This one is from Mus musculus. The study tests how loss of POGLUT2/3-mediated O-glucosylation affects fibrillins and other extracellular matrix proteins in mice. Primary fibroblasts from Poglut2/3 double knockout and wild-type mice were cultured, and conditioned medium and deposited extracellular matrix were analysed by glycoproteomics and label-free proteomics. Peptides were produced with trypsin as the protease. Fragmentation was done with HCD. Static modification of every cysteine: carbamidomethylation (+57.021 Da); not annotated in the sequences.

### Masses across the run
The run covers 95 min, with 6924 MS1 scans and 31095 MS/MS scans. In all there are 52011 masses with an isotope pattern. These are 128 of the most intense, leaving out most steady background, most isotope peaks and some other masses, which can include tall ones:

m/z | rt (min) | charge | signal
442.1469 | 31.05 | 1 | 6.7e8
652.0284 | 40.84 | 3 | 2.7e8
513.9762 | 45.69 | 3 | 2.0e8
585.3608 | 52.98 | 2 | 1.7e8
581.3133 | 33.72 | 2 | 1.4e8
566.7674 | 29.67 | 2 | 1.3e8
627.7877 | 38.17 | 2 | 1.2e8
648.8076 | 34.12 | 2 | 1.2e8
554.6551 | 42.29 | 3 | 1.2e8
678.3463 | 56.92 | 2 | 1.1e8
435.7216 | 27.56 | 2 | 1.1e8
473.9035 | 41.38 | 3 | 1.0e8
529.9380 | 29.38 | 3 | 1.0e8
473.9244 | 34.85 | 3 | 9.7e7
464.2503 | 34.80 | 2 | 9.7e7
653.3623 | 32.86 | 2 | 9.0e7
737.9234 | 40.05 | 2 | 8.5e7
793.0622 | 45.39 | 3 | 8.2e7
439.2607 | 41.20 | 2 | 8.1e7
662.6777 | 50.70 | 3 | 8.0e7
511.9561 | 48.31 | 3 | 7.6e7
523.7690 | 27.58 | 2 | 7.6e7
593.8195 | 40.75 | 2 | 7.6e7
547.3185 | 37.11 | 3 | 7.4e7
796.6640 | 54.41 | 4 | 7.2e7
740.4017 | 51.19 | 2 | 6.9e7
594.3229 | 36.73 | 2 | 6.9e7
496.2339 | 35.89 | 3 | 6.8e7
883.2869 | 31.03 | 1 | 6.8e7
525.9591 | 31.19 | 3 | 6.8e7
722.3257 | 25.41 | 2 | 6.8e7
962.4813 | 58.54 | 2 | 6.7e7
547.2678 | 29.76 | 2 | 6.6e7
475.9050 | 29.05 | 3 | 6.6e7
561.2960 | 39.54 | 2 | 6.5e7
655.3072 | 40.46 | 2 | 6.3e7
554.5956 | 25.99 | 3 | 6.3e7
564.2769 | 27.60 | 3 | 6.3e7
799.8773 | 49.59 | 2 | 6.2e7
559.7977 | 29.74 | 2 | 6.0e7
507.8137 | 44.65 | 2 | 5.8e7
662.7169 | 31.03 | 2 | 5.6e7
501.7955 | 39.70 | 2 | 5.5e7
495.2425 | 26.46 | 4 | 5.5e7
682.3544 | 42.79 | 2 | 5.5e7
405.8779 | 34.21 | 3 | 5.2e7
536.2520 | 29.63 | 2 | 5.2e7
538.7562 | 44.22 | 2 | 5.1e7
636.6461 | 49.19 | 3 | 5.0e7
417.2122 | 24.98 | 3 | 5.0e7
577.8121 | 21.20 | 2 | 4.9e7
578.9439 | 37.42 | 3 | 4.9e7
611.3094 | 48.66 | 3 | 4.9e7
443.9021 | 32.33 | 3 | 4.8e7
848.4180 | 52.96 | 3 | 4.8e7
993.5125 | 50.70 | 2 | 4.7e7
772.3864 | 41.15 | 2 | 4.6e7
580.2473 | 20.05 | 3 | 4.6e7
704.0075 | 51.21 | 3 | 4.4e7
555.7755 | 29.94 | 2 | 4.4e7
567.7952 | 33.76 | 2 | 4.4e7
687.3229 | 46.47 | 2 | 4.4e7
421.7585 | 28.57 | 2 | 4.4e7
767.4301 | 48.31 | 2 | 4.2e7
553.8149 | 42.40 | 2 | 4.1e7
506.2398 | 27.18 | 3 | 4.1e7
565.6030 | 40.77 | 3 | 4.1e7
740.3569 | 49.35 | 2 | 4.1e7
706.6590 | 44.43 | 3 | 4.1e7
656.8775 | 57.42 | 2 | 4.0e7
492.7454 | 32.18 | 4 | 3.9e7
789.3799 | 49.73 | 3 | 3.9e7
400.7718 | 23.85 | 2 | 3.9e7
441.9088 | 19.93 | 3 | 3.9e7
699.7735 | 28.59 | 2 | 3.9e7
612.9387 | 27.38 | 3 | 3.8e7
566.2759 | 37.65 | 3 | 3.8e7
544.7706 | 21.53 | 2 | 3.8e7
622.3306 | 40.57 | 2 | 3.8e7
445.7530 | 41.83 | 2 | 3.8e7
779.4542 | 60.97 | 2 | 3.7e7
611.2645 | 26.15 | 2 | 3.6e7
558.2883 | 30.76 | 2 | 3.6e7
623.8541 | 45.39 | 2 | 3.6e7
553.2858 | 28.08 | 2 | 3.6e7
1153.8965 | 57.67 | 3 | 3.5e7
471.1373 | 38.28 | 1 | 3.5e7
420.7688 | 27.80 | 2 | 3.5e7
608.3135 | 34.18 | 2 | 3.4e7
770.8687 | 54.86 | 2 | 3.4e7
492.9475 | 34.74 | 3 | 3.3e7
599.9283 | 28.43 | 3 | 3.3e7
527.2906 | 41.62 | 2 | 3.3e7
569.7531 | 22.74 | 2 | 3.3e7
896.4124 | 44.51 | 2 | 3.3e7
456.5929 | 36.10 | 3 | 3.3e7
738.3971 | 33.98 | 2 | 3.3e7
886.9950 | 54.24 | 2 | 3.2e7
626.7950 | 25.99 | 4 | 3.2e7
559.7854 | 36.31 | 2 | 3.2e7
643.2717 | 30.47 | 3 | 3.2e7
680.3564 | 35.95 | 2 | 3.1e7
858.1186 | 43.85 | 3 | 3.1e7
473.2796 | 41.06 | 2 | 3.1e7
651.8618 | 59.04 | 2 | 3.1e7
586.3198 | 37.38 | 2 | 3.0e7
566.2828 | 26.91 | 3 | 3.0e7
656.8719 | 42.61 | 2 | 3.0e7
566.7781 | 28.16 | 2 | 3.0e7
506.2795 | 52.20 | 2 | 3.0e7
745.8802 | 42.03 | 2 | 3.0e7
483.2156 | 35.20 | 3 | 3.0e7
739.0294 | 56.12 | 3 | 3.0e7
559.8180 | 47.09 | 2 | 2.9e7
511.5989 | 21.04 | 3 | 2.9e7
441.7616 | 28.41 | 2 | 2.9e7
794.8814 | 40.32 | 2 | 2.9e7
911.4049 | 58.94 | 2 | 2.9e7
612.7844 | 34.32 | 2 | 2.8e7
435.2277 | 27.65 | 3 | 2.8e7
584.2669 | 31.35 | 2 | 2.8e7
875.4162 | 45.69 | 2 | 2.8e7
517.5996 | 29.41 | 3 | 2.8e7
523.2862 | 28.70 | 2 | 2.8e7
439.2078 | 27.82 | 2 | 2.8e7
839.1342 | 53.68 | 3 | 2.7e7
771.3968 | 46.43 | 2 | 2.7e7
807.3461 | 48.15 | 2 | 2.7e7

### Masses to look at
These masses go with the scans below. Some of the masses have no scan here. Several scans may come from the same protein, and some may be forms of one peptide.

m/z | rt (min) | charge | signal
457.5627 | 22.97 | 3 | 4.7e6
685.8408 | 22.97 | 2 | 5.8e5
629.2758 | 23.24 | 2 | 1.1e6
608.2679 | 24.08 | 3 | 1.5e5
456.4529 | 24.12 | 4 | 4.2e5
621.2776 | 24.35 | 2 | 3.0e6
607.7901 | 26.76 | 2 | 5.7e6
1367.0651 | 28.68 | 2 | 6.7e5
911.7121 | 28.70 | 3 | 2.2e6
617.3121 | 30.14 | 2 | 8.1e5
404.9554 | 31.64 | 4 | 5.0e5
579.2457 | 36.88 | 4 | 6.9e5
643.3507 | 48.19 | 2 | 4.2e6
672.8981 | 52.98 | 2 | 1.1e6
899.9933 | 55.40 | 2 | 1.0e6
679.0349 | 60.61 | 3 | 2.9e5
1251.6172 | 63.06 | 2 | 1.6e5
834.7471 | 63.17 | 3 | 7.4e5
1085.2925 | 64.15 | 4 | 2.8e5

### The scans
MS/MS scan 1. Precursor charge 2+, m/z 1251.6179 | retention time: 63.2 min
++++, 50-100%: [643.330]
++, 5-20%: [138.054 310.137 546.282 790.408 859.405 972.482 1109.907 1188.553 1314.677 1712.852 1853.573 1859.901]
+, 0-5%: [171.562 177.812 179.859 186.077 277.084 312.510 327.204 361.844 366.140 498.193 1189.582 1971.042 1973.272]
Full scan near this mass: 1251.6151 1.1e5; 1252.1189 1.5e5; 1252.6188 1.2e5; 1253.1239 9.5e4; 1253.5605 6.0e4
Assignments: 327.204 b(3); 546.282 y(5); 643.330 y(6); 790.408 y(7); 859.405 b(8); 972.482 b(9); 1188.553 y(10); 1314.677 b(12); 1712.852 b(15); 1859.901 b(16)
Best hit: VVQCSDLGLDKVPWDFPPDTTL
Estimated confidence: 0.90
Not ruled out: none
Source protein: Decorin (Dcn, P28654)

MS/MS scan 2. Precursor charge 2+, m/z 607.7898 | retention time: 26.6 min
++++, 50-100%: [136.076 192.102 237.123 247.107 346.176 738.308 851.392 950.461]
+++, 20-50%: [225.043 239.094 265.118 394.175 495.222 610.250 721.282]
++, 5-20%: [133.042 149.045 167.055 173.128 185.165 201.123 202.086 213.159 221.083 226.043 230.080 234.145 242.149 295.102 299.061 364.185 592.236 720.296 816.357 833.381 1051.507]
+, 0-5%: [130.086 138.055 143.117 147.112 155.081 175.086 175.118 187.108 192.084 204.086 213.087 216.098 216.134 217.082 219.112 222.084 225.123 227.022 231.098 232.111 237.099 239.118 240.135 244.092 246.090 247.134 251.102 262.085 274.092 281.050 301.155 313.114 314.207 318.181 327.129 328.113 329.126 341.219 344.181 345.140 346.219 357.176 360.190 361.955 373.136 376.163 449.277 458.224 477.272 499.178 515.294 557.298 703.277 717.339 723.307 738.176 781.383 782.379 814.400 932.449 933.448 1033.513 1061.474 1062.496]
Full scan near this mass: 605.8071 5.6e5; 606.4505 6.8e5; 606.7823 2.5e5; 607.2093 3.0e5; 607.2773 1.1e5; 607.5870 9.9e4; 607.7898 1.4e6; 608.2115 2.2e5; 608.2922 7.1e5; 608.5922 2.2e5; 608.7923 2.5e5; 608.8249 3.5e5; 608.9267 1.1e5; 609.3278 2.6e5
Assignments: 130.086 y(1)-NH3; 133.042 Imm-C(cam); 136.076 Imm-Y; 147.112 y(1); 173.128 int(TV-CO); 185.165 int(VL-CO); 201.123 int(TV); 213.159 int(VL); 216.098 int(QD-CO); 216.134 y(2)-H2O; 217.082 int(DT); 234.145 y(2); 237.123 a(2); 242.149 int(LQ); 244.092 int(QD); 247.107 b(2)-H2O; 262.085 int(TC); 265.118 b(2); 314.207 int(TVL); 327.129 int(QDT-H2O); 341.219 int(VLQ); 345.140 int(QDT); 346.176 b(3)-H2O; 357.176 int(LQD); 364.185 b(3); 376.163 y(3)-H2O; 394.175 y(3); 449.277 a(4); 458.224 int(LQDT); 477.272 b(4); 495.222 y(4); 592.236 y(5)-H2O; 610.250 y(5); 720.296 y(6)-H2O; 721.282 y(6)-NH3; 738.308 y(6); 833.381 y(7)-H2O; 851.392 y(7); 932.449 y(8)-H2O; 950.461 y(8); 1051.507 y(9)
Best hit: YTVLQDTCSK
Estimated confidence: 0.99
Not ruled out: none
Source protein: Collagen alpha-2(V) chain (Col5a2, Q3U962)

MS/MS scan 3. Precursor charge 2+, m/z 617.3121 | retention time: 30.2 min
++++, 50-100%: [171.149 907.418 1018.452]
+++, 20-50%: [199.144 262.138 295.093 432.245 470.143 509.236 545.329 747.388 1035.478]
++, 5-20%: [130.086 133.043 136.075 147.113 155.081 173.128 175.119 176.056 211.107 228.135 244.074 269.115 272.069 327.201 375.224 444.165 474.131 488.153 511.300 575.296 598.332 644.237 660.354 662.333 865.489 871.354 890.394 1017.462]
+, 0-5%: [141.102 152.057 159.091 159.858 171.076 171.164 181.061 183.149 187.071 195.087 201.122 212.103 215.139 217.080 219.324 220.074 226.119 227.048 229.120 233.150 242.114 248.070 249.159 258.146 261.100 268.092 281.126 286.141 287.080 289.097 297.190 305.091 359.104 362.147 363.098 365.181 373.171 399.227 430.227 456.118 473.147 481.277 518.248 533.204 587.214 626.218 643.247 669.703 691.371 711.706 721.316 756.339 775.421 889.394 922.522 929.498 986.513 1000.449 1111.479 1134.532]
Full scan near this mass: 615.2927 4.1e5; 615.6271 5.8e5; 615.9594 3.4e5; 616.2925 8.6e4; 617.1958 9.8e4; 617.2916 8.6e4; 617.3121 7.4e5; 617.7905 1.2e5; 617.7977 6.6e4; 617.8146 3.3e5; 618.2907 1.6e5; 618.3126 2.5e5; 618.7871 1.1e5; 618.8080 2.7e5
Assignments: 130.086 y(1)-NH3; 133.043 Imm-C(cam); 147.113 y(1); 171.149 a(2); 199.144 b(2); 201.122 int(DL-CO); 220.074 int(CS-CO); 228.135 int(VQ); 229.120 int(DL); 248.070 int(CS); 261.100 int(QC-CO); 262.138 y(2); 286.141 int(DLG); 289.097 int(QC); 327.201 b(3); 363.098 int(CSD); 373.171 int(SDLG); 375.224 y(3); 399.227 int(DLGL); 432.245 y(4); 509.236 y(9)-H2O++; 545.329 y(5); 660.354 y(6); 747.388 y(7); 890.394 y(8)-NH3; 907.418 y(8); 1017.462 y(9)-H2O; 1018.452 y(9)-NH3; 1035.478 y(9)
Best hit: VVQCSDLGLDK
Estimated confidence: 0.99
Not ruled out: none
Source protein: Decorin (Dcn, P28654)

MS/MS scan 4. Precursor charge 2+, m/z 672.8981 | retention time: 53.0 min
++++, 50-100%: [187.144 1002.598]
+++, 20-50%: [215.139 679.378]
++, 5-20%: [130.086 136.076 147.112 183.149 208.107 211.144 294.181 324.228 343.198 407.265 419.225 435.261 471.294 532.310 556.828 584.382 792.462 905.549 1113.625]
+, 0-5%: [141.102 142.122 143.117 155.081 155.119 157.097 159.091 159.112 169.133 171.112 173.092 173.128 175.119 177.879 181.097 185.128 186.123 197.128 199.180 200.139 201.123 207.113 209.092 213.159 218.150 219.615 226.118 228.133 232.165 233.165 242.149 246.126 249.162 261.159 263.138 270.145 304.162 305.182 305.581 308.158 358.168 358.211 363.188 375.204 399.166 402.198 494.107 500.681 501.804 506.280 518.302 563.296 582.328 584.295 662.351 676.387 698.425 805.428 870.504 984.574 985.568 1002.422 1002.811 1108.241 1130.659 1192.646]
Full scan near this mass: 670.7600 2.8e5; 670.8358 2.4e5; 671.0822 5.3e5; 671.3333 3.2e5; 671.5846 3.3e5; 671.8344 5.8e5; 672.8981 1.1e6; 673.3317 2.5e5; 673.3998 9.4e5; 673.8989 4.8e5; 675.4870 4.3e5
Assignments: 130.086 y(1)-NH3; 147.112 y(1); 183.149 int(PL-CO); 187.144 a(2); 197.128 b(2)-H2O; 200.139 y(2)-H2O; 201.123 y(2)-NH3; 211.144 int(PL); 215.139 b(2); 218.150 y(2); 226.118 int(QP); 228.133 int(IN); 233.165 int(LF-CO); 242.149 int(LQ); 261.159 int(LF); 305.182 y(3); 324.228 int(PLL); 343.198 b(3); 375.204 int(FIN); 402.198 y(4)-NH3; 419.225 y(4); 471.294 int(PLLF); 501.804 y(9)++; 532.310 y(5); 556.828 y(10)-H2O++; 584.382 int(PLLFI); 662.351 y(6)-NH3; 679.378 y(6); 698.425 int(PLLFIN); 792.462 y(7); 905.549 y(8); 985.568 y(9)-NH3; 1002.598 y(9); 1113.625 y(10)-NH3; 1130.659 y(10)
Best hit: TLQPLLFINSAK
Estimated confidence: 0.99
Not ruled out: none
Source protein: Platelet-activating factor acetylhydrolase (Pla2g7, Q60963)

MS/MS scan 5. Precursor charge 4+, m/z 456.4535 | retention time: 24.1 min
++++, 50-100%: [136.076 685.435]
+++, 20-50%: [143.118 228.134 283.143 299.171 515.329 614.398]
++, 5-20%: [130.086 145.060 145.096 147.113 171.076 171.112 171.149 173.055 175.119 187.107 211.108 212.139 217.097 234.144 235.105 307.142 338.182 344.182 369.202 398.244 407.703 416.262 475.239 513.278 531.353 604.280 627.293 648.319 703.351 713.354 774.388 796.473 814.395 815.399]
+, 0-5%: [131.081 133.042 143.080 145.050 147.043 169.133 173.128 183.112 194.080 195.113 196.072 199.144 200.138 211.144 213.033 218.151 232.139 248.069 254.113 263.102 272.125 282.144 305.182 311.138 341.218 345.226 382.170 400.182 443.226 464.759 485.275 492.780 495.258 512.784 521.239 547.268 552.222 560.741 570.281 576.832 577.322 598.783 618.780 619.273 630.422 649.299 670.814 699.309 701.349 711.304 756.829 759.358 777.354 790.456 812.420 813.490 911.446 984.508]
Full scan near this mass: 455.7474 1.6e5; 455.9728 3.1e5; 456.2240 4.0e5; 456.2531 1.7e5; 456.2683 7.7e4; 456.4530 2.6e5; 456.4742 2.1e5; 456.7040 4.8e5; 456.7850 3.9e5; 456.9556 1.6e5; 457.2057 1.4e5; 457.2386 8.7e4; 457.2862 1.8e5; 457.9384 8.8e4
Assignments: 136.076 Imm-Y; 175.119 y(1); 283.143 a(2); 311.138 b(2); 338.182 y(2); 475.239 y(3); 598.783 y(10)++; 604.280 y(4); 618.780 y(11)-NH3++; 627.293 y(11)++; 670.814 y(12)++; 699.309 y(13)++; 703.351 y(5); 756.829 y(14)++; 774.388 y(6); 911.446 y(7)
Best hit: YFDGSGGNNHAVEHYR
Estimated confidence: 0.99
Not ruled out: none
Source protein: Ubiquitin carboxyl-terminal hydrolase 5 (Usp5, P56399)

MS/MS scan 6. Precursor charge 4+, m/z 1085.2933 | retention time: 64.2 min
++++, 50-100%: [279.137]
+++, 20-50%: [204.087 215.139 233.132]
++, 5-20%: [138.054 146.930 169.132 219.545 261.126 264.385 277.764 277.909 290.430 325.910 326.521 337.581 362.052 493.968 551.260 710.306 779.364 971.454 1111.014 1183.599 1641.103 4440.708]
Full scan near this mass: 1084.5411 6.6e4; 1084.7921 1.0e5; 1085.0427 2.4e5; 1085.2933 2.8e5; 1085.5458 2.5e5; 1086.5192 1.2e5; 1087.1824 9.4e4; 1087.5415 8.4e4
Assignments: nothing assigned
Best hit: no confident match

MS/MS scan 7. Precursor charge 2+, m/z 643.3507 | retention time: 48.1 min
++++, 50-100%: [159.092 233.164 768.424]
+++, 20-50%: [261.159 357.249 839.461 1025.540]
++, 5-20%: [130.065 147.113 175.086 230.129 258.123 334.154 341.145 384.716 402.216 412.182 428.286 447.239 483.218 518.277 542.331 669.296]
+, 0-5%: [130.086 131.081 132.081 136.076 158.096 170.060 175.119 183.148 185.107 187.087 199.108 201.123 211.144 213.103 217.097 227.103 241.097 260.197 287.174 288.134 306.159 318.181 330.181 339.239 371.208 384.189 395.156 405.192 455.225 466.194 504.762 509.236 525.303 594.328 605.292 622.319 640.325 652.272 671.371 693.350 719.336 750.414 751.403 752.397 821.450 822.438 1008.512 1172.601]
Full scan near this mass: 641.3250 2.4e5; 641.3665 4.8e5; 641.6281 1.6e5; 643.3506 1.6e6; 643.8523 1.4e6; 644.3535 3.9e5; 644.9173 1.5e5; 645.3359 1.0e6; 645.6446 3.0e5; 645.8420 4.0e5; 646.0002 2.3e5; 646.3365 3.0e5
Assignments: 130.086 y(1)-NH3; 147.113 y(1); 159.092 Imm-W; 183.148 int(PL-CO); 199.108 int(PE-CO); 211.144 int(PL); 227.103 int(PE); 230.129 int(WA-CO); 233.164 a(2); 258.123 int(WA); 260.197 y(2); 261.159 b(2); 306.159 int(FW-CO); 334.154 int(FW); 339.239 y(3)-H2O; 341.145 int(PEN); 357.249 y(3); 384.716 y(7)++; 405.192 int(FWA); 412.182 int(APEN); 428.286 y(4); 447.239 b(3); 504.762 y(9)-NH3++; 509.236 int(PENAP); 518.277 b(4); 525.303 y(5)-NH3; 542.331 y(5); 622.319 int(PENAPL); 671.371 y(6); 750.414 y(7)-H2O; 751.403 y(7)-NH3; 768.424 y(7); 821.450 y(8)-H2O; 822.438 y(8)-NH3; 839.461 y(8); 1025.540 y(9); 1172.601 y(10)
Best hit: IFWAPENAPLK
Estimated confidence: 0.99
Not ruled out: none
Source protein: Cofilin-1 (Cfl1, P18760)

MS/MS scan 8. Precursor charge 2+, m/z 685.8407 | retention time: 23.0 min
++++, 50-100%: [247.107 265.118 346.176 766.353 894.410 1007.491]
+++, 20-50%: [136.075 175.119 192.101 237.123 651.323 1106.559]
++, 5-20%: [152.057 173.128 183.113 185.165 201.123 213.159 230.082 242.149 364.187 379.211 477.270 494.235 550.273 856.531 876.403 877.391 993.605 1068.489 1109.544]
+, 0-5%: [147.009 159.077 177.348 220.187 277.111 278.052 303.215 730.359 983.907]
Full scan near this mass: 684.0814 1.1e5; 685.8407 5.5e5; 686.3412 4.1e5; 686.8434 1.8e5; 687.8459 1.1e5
Relative to scan 2, this peptide measures about 156.10 Da heavier. The peaks in common include scan 2's b(2), b(3) and b(4). Moved by the same mass: scan 2's y(1) to 303.215 (y(2) here), y(3) to 550.273 (y(4) here), y(4) to 651.323 (y(5) here), y(5) to 766.353 (y(6) here), y(6) to 894.410 (y(7) here).
Assignments: 136.075 Imm-Y; 173.128 int(TV-CO); 175.119 y(1); 183.113 int(TV-H2O); 185.165 int(VL-CO); 201.123 int(TV); 213.159 int(VL); 237.123 a(2); 242.149 int(LQ); 247.107 b(2)-H2O; 265.118 b(2); 303.215 y(2); 346.176 b(3)-H2O; 364.187 b(3); 477.270 b(4); 550.273 y(4); 651.323 y(5); 766.353 y(6); 876.403 y(7)-H2O; 877.391 y(7)-NH3; 894.410 y(7); 1007.491 y(8); 1106.559 y(9)
Best hit: YTVLQDTCSKR
Estimated confidence: 0.99
Not ruled out: none
Source protein: Collagen alpha-2(V) chain (Col5a2, Q3U962)

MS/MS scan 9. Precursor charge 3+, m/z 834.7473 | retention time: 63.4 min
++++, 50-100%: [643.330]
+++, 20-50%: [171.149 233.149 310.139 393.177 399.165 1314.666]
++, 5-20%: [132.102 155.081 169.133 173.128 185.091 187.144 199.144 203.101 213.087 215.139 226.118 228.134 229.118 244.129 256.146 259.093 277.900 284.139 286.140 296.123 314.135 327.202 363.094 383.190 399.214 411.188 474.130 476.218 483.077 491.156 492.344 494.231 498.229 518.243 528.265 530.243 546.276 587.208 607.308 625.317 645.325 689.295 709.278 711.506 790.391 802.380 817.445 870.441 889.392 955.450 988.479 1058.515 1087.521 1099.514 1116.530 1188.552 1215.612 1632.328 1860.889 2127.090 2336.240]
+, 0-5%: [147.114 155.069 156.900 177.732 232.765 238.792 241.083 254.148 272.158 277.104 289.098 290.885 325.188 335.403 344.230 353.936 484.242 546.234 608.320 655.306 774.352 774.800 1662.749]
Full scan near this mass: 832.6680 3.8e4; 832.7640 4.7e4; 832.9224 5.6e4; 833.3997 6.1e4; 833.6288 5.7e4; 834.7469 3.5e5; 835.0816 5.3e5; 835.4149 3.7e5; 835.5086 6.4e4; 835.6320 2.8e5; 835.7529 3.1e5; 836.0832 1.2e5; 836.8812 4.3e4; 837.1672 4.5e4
The same neutral mass as scan 1, in a different charge state and at about the same time. Recurring here: that scan's b(3), b(12), y(5), y(6), y(7) and y(10).
Assignments: 132.102 y(1); 171.149 a(2); 199.144 b(2); 215.139 y(2)-H2O; 233.149 y(2); 286.140 int(DLG); 296.123 int(PDT-H2O); 310.139 int(PPD); 314.135 int(PDT); 327.202 b(3); 363.094 int(CSD); 399.165 int(PWD); 411.188 int(PPDT); 491.156 int(QCSD); 528.265 y(5)-H2O; 546.234 int(PWDF); 546.276 y(5); 625.317 y(6)-H2O; 643.330 y(6); 689.295 b(6); 790.391 y(7); 802.380 b(7); 955.450 b(9)-NH3; 1087.521 b(10); 1188.552 y(10); 1215.612 b(11); 1314.666 b(12)
Best hit: VVQCSDLGLDKVPWDFPPDTTL
Estimated confidence: 0.99
Not ruled out: none
Source protein: Decorin (Dcn, P28654)

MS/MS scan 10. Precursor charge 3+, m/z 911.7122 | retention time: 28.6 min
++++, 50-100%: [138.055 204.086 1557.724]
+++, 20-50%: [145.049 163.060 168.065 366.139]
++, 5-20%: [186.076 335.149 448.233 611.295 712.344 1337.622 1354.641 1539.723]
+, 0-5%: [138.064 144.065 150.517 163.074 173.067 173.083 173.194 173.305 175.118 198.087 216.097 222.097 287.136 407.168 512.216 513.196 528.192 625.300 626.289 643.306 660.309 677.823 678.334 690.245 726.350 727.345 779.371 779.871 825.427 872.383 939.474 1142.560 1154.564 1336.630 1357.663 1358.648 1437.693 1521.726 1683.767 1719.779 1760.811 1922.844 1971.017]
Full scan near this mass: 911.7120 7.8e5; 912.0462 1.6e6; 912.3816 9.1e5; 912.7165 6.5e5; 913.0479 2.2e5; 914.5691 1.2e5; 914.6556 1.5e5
Assignments: 138.055 HexNAc fragment oxonium; 144.065 HexNAc fragment oxonium; 168.065 HexNAc-2H2O oxonium; 175.118 y(1); 186.076 HexNAc-H2O oxonium; 198.087 int(SQ-H2O); 204.086 HexNAc oxonium; 216.097 int(SQ); 287.136 int(ASQ); 335.149 y(2); 366.139 HexHexNAc oxonium; 448.233 y(3); 512.216 b(5)-H2O; 513.196 b(5)-NH3; 528.192 Hex2HexNAc oxonium; 611.295 y(4); 625.300 b(6)-H2O; 643.306 b(6); 677.823 Y0++; 712.344 y(5); 726.350 b(7)-H2O; 779.371 Y1++; 779.871 Y1++ 13C; 825.427 y(6); 939.474 y(7); 1154.564 y(9); 1354.641 Y0; 1557.724 Y1; 1760.811 Y2; 1922.844 Y3
Best hit: EASQN(+1378.48)LTYICR
Estimated confidence: 0.90
Not ruled out: none
Source protein: Collagen alpha-2(V) chain (Col5a2, Q3U962)

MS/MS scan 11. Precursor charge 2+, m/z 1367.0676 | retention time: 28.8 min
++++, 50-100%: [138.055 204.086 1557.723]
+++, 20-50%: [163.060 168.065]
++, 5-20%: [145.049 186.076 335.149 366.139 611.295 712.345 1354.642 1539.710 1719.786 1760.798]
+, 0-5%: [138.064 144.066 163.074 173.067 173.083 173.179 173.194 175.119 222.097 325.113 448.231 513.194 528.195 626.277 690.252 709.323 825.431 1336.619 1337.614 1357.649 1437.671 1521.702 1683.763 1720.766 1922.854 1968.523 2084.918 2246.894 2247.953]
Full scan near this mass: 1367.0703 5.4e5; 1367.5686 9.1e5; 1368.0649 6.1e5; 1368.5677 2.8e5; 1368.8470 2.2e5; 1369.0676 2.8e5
Assignments: 138.055 HexNAc fragment oxonium; 144.066 HexNAc fragment oxonium; 168.065 HexNAc-2H2O oxonium; 175.119 y(1); 186.076 HexNAc-H2O oxonium; 204.086 HexNAc oxonium; 335.149 y(2); 366.139 HexHexNAc oxonium; 448.231 y(3); 513.194 b(5)-NH3; 528.195 Hex2HexNAc oxonium; 611.295 y(4); 626.277 b(6)-NH3; 712.345 y(5); 825.431 y(6); 1354.642 Y0; 1557.723 Y1; 1760.798 Y2; 1922.854 Y3; 2084.918 Y4
Best hit: EASQN(+1378.48)LTYICR
Estimated confidence: 0.90
Not ruled out: none
Source protein: Collagen alpha-2(V) chain (Col5a2, Q3U962)

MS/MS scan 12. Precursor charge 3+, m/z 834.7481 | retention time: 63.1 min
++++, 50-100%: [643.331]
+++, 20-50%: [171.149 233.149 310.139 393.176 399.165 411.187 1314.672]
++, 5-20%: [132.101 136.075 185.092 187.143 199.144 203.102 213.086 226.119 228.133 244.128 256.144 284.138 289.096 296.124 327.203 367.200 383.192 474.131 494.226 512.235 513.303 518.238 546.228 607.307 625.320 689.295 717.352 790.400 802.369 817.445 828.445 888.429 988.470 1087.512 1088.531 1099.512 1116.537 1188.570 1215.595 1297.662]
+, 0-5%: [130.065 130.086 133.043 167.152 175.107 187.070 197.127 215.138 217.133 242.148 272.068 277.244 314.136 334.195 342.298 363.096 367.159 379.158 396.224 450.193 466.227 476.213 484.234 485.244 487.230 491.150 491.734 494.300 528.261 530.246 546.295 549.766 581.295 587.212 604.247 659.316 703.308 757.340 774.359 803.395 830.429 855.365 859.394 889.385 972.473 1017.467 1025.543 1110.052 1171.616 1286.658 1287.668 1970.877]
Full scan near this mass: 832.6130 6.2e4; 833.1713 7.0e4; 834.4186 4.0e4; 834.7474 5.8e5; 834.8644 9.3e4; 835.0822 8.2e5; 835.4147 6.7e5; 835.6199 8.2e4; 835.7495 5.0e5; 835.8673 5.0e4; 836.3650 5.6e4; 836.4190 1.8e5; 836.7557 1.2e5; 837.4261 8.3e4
The same neutral mass as scan 1, at another charge and at about the same time. The peaks in common include scan 1's b(3), b(8), b(9), b(12), y(6), y(7) and y(10).
Assignments: 132.101 y(1); 133.043 Imm-C(cam); 171.149 a(2); 199.144 b(2); 215.138 y(2)-H2O; 233.149 y(2); 296.124 int(PDT-H2O); 310.139 int(PPD); 314.136 int(PDT); 327.203 b(3); 334.195 y(3); 363.096 int(CSD); 399.165 int(PWD); 411.187 int(PPDT); 487.230 b(4); 512.235 int(PPDTT); 528.261 y(5)-H2O; 625.320 y(6)-H2O; 643.331 y(6); 689.295 b(6); 790.400 y(7); 802.369 b(7); 859.394 b(8); 972.473 b(9); 1087.512 b(10); 1088.531 y(19)++; 1188.570 y(10); 1215.595 b(11); 1297.662 b(12)-NH3; 1314.672 b(12)
Best hit: VVQCSDLGLDKVPWDFPPDTTL
Estimated confidence: 0.99
Not ruled out: none
Source protein: Decorin (Dcn, P28654)

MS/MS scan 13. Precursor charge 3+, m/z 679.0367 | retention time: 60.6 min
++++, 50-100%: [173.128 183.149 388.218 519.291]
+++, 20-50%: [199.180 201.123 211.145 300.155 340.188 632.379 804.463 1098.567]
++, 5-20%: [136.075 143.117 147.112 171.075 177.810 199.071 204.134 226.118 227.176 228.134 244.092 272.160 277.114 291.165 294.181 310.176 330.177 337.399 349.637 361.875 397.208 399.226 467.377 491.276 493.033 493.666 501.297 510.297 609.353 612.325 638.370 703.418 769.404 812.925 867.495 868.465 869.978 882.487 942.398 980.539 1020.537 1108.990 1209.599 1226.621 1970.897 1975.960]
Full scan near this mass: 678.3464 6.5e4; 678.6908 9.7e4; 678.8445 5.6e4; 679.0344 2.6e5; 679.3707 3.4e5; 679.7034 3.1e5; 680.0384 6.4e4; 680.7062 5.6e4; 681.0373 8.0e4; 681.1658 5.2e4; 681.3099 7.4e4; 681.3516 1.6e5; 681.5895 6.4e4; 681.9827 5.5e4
Assignments: 147.112 y(1); 173.128 a(2); 201.123 b(2); 204.134 y(2); 291.165 y(3); 300.155 int(LEG); 340.188 int(PLE); 388.218 y(4); 397.208 int(PLEG); 399.226 int(EGLV); 501.297 y(5); 612.325 y(17)+++; 638.370 y(6); 769.404 y(7); 812.925 y(15)++; 882.487 y(8); 1098.567 y(10); 1209.599 y(11)-NH3; 1226.621 y(11)
Best hit: SIPLEGLVQSELMHLPSGK
Estimated confidence: 0.99
Not ruled out: none
Source protein: Phenylalanine--tRNA ligase alpha subunit (Farsa, Q8C0C7)

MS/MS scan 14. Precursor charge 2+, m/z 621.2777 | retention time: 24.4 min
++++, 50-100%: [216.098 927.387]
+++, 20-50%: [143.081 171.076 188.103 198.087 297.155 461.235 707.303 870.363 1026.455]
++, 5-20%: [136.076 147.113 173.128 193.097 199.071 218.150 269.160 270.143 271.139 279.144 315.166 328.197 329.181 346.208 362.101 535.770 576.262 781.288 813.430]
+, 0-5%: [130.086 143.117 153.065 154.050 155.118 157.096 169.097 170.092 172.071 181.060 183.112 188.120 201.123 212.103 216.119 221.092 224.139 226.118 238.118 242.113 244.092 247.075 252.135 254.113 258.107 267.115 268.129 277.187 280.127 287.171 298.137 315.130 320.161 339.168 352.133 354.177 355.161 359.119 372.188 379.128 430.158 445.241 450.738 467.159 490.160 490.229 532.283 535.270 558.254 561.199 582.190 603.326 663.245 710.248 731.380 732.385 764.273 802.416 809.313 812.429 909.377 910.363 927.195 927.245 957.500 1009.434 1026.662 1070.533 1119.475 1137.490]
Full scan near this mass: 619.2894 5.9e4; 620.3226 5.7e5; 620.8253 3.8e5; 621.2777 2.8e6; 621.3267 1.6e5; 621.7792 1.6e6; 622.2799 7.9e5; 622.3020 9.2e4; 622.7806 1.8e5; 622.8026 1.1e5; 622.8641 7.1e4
Assignments: 130.086 y(1)-NH3; 136.076 Imm-Y; 147.113 y(1); 157.096 int(VG); 188.103 a(2); 193.097 int(GY-CO); 198.087 b(2)-H2O; 199.071 b(2)-NH3; 201.123 y(2)-NH3; 216.098 b(2); 218.150 y(2); 221.092 int(GY); 244.092 int(DQ); 247.075 int(MD); 287.171 a(3); 297.155 b(3)-H2O; 298.137 b(3)-NH3; 315.130 int(DQA); 315.166 b(3); 320.161 int(VGY); 328.197 y(3)-H2O; 329.181 y(3)-NH3; 346.208 y(3); 352.133 int(GYM); 354.177 b(4)-H2O; 355.161 b(4)-NH3; 359.119 int(DDQ); 362.101 int(MDD); 372.188 b(4); 430.158 int(DDQA); 461.235 y(4); 467.159 int(GYMD); 490.160 int(MDDQ); 558.254 y(5)-H2O; 576.262 y(5); 707.303 y(6); 870.363 y(7); 909.377 y(8)-H2O; 910.363 y(8)-NH3; 927.387 y(8); 1009.434 y(9)-NH3; 1026.455 y(9)
Best hit: NTVGYMDDQAK
Estimated confidence: 0.99
Not ruled out: none
Source protein: Collagen alpha-2(V) chain (Col5a2, Q3U962)

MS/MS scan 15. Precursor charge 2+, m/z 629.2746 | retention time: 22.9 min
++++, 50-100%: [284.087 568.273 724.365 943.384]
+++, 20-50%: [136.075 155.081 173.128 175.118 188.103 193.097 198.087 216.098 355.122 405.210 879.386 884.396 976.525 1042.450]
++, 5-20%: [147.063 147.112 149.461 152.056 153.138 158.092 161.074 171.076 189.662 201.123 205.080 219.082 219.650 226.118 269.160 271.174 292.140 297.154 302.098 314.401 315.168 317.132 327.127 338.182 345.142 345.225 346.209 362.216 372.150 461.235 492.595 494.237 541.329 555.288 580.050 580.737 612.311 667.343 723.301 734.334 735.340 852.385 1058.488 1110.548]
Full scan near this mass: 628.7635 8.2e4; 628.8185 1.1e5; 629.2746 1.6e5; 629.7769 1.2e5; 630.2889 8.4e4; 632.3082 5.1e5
Relative to scan 14, the neutral mass is about 15.99 Da heavier. Shared peaks include that scan's b(2), b(3), y(1), y(3) and y(4). Shifted by that mass: that scan's y(6) to 723.301, y(8) to 943.384, y(9) to 1042.450.
Assignments: 136.075 Imm-Y; 147.112 y(1); 188.103 a(2); 198.087 b(2)-H2O; 201.123 y(2)-NH3; 216.098 b(2); 297.154 b(3)-H2O; 315.168 b(3); 346.209 y(3); 461.235 y(4); 723.301 y(6); 879.386 y(8)-CH4SO; 943.384 y(8); 1042.450 y(9)
Best hit: NTVGYM(+15.99)DDQAK
Estimated confidence: 0.99
Not ruled out: none
Source protein: Collagen alpha-2(V) chain (Col5a2, Q3U962)

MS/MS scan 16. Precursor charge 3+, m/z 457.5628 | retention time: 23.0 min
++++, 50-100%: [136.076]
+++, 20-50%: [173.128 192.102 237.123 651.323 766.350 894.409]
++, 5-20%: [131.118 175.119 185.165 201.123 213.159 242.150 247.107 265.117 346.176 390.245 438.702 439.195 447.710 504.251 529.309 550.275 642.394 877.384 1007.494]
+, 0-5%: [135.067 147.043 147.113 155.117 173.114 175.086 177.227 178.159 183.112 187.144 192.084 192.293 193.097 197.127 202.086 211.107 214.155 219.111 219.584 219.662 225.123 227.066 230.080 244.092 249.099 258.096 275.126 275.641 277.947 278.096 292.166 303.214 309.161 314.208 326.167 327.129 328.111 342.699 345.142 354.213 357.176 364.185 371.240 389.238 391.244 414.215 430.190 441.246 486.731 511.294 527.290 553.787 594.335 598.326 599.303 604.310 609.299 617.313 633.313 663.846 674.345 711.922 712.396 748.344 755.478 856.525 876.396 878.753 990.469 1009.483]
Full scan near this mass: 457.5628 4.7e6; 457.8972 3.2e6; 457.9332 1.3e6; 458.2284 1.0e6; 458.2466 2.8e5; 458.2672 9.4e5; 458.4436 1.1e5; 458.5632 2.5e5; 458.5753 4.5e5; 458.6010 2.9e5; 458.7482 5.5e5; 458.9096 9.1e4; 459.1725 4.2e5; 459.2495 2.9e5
The same neutral mass as scan 8, at another charge and at about the same time. Shared peaks include scan 8's b(3), y(1), y(2), y(4), y(5), y(6), y(7) and y(8).
Assignments: 136.076 Imm-Y; 173.128 int(TV-CO); 175.119 y(1); 183.112 int(TV-H2O); 185.165 int(VL-CO); 201.123 int(TV); 213.159 int(VL); 237.123 a(2); 244.092 int(QD); 247.107 b(2)-H2O; 265.117 b(2); 275.641 y(4)++; 303.214 y(2); 314.208 int(TVL); 326.167 y(5)++; 327.129 int(QDT-H2O); 345.142 int(QDT); 346.176 b(3)-H2O; 357.176 int(LQD); 364.185 b(3); 390.245 y(3); 438.702 y(7)-H2O++; 439.195 y(7)-NH3++; 447.710 y(7)++; 504.251 y(8)++; 550.275 y(4); 553.787 y(9)++; 604.310 y(10)++; 633.313 y(5)-H2O; 651.323 y(5); 748.344 y(6)-H2O; 766.350 y(6); 876.396 y(7)-H2O; 877.384 y(7)-NH3; 894.409 y(7); 990.469 y(8)-NH3; 1007.494 y(8)
Best hit: YTVLQDTCSKR
Estimated confidence: 0.99
Not ruled out: none
Source protein: Collagen alpha-2(V) chain (Col5a2, Q3U962)
Probable co-eluting peptide: IQHHTLLASPVR (3+), giving 242.150 b(2); 371.240 y(3); 529.309 y(5); 617.313 b(5); 642.394 y(6); 755.478 y(7); 856.525 y(8)

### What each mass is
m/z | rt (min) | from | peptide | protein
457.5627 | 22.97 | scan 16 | YTVLQDTCSKR | Col5a2
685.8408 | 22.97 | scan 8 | YTVLQDTCSKR | Col5a2
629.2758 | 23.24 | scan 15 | NTVGYM(+15.99)DDQAK | Col5a2
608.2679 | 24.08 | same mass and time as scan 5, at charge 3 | YFDGSGGNNHAVEHYR | Usp5
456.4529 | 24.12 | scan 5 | YFDGSGGNNHAVEHYR | Usp5
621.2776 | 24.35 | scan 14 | NTVGYMDDQAK | Col5a2
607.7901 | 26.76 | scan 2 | YTVLQDTCSK | Col5a2
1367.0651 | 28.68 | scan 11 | EASQN(+1378.48)LTYICR | Col5a2
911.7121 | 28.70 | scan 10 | EASQN(+1378.48)LTYICR | Col5a2
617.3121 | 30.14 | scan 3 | VVQCSDLGLDK | Dcn
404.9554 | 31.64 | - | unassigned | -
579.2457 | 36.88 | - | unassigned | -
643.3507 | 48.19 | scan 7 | IFWAPENAPLK | Cfl1
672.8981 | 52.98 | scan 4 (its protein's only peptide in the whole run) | TLQPLLFINSAK | Pla2g7 (rests on one peptide)
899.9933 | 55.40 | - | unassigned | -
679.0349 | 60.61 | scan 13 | SIPLEGLVQSELMHLPSGK | Farsa
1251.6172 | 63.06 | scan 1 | VVQCSDLGLDKVPWDFPPDTTL | Dcn
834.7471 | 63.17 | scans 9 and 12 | VVQCSDLGLDKVPWDFPPDTTL | Dcn
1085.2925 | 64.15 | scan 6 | unassigned | -

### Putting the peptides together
- Scans 1, 3, 9 and 12: 2 peptides of Decorin (Dcn, P28654). These scans cover residues 59-80 of its 354 residues.
- Scans 2, 8, 10, 11, 14, 15 and 16: 4 peptides of Collagen alpha-2(V) chain (Col5a2, Q3U962). These scans cover residues 1394-1415 and 1441-1451 of its 1497 residues.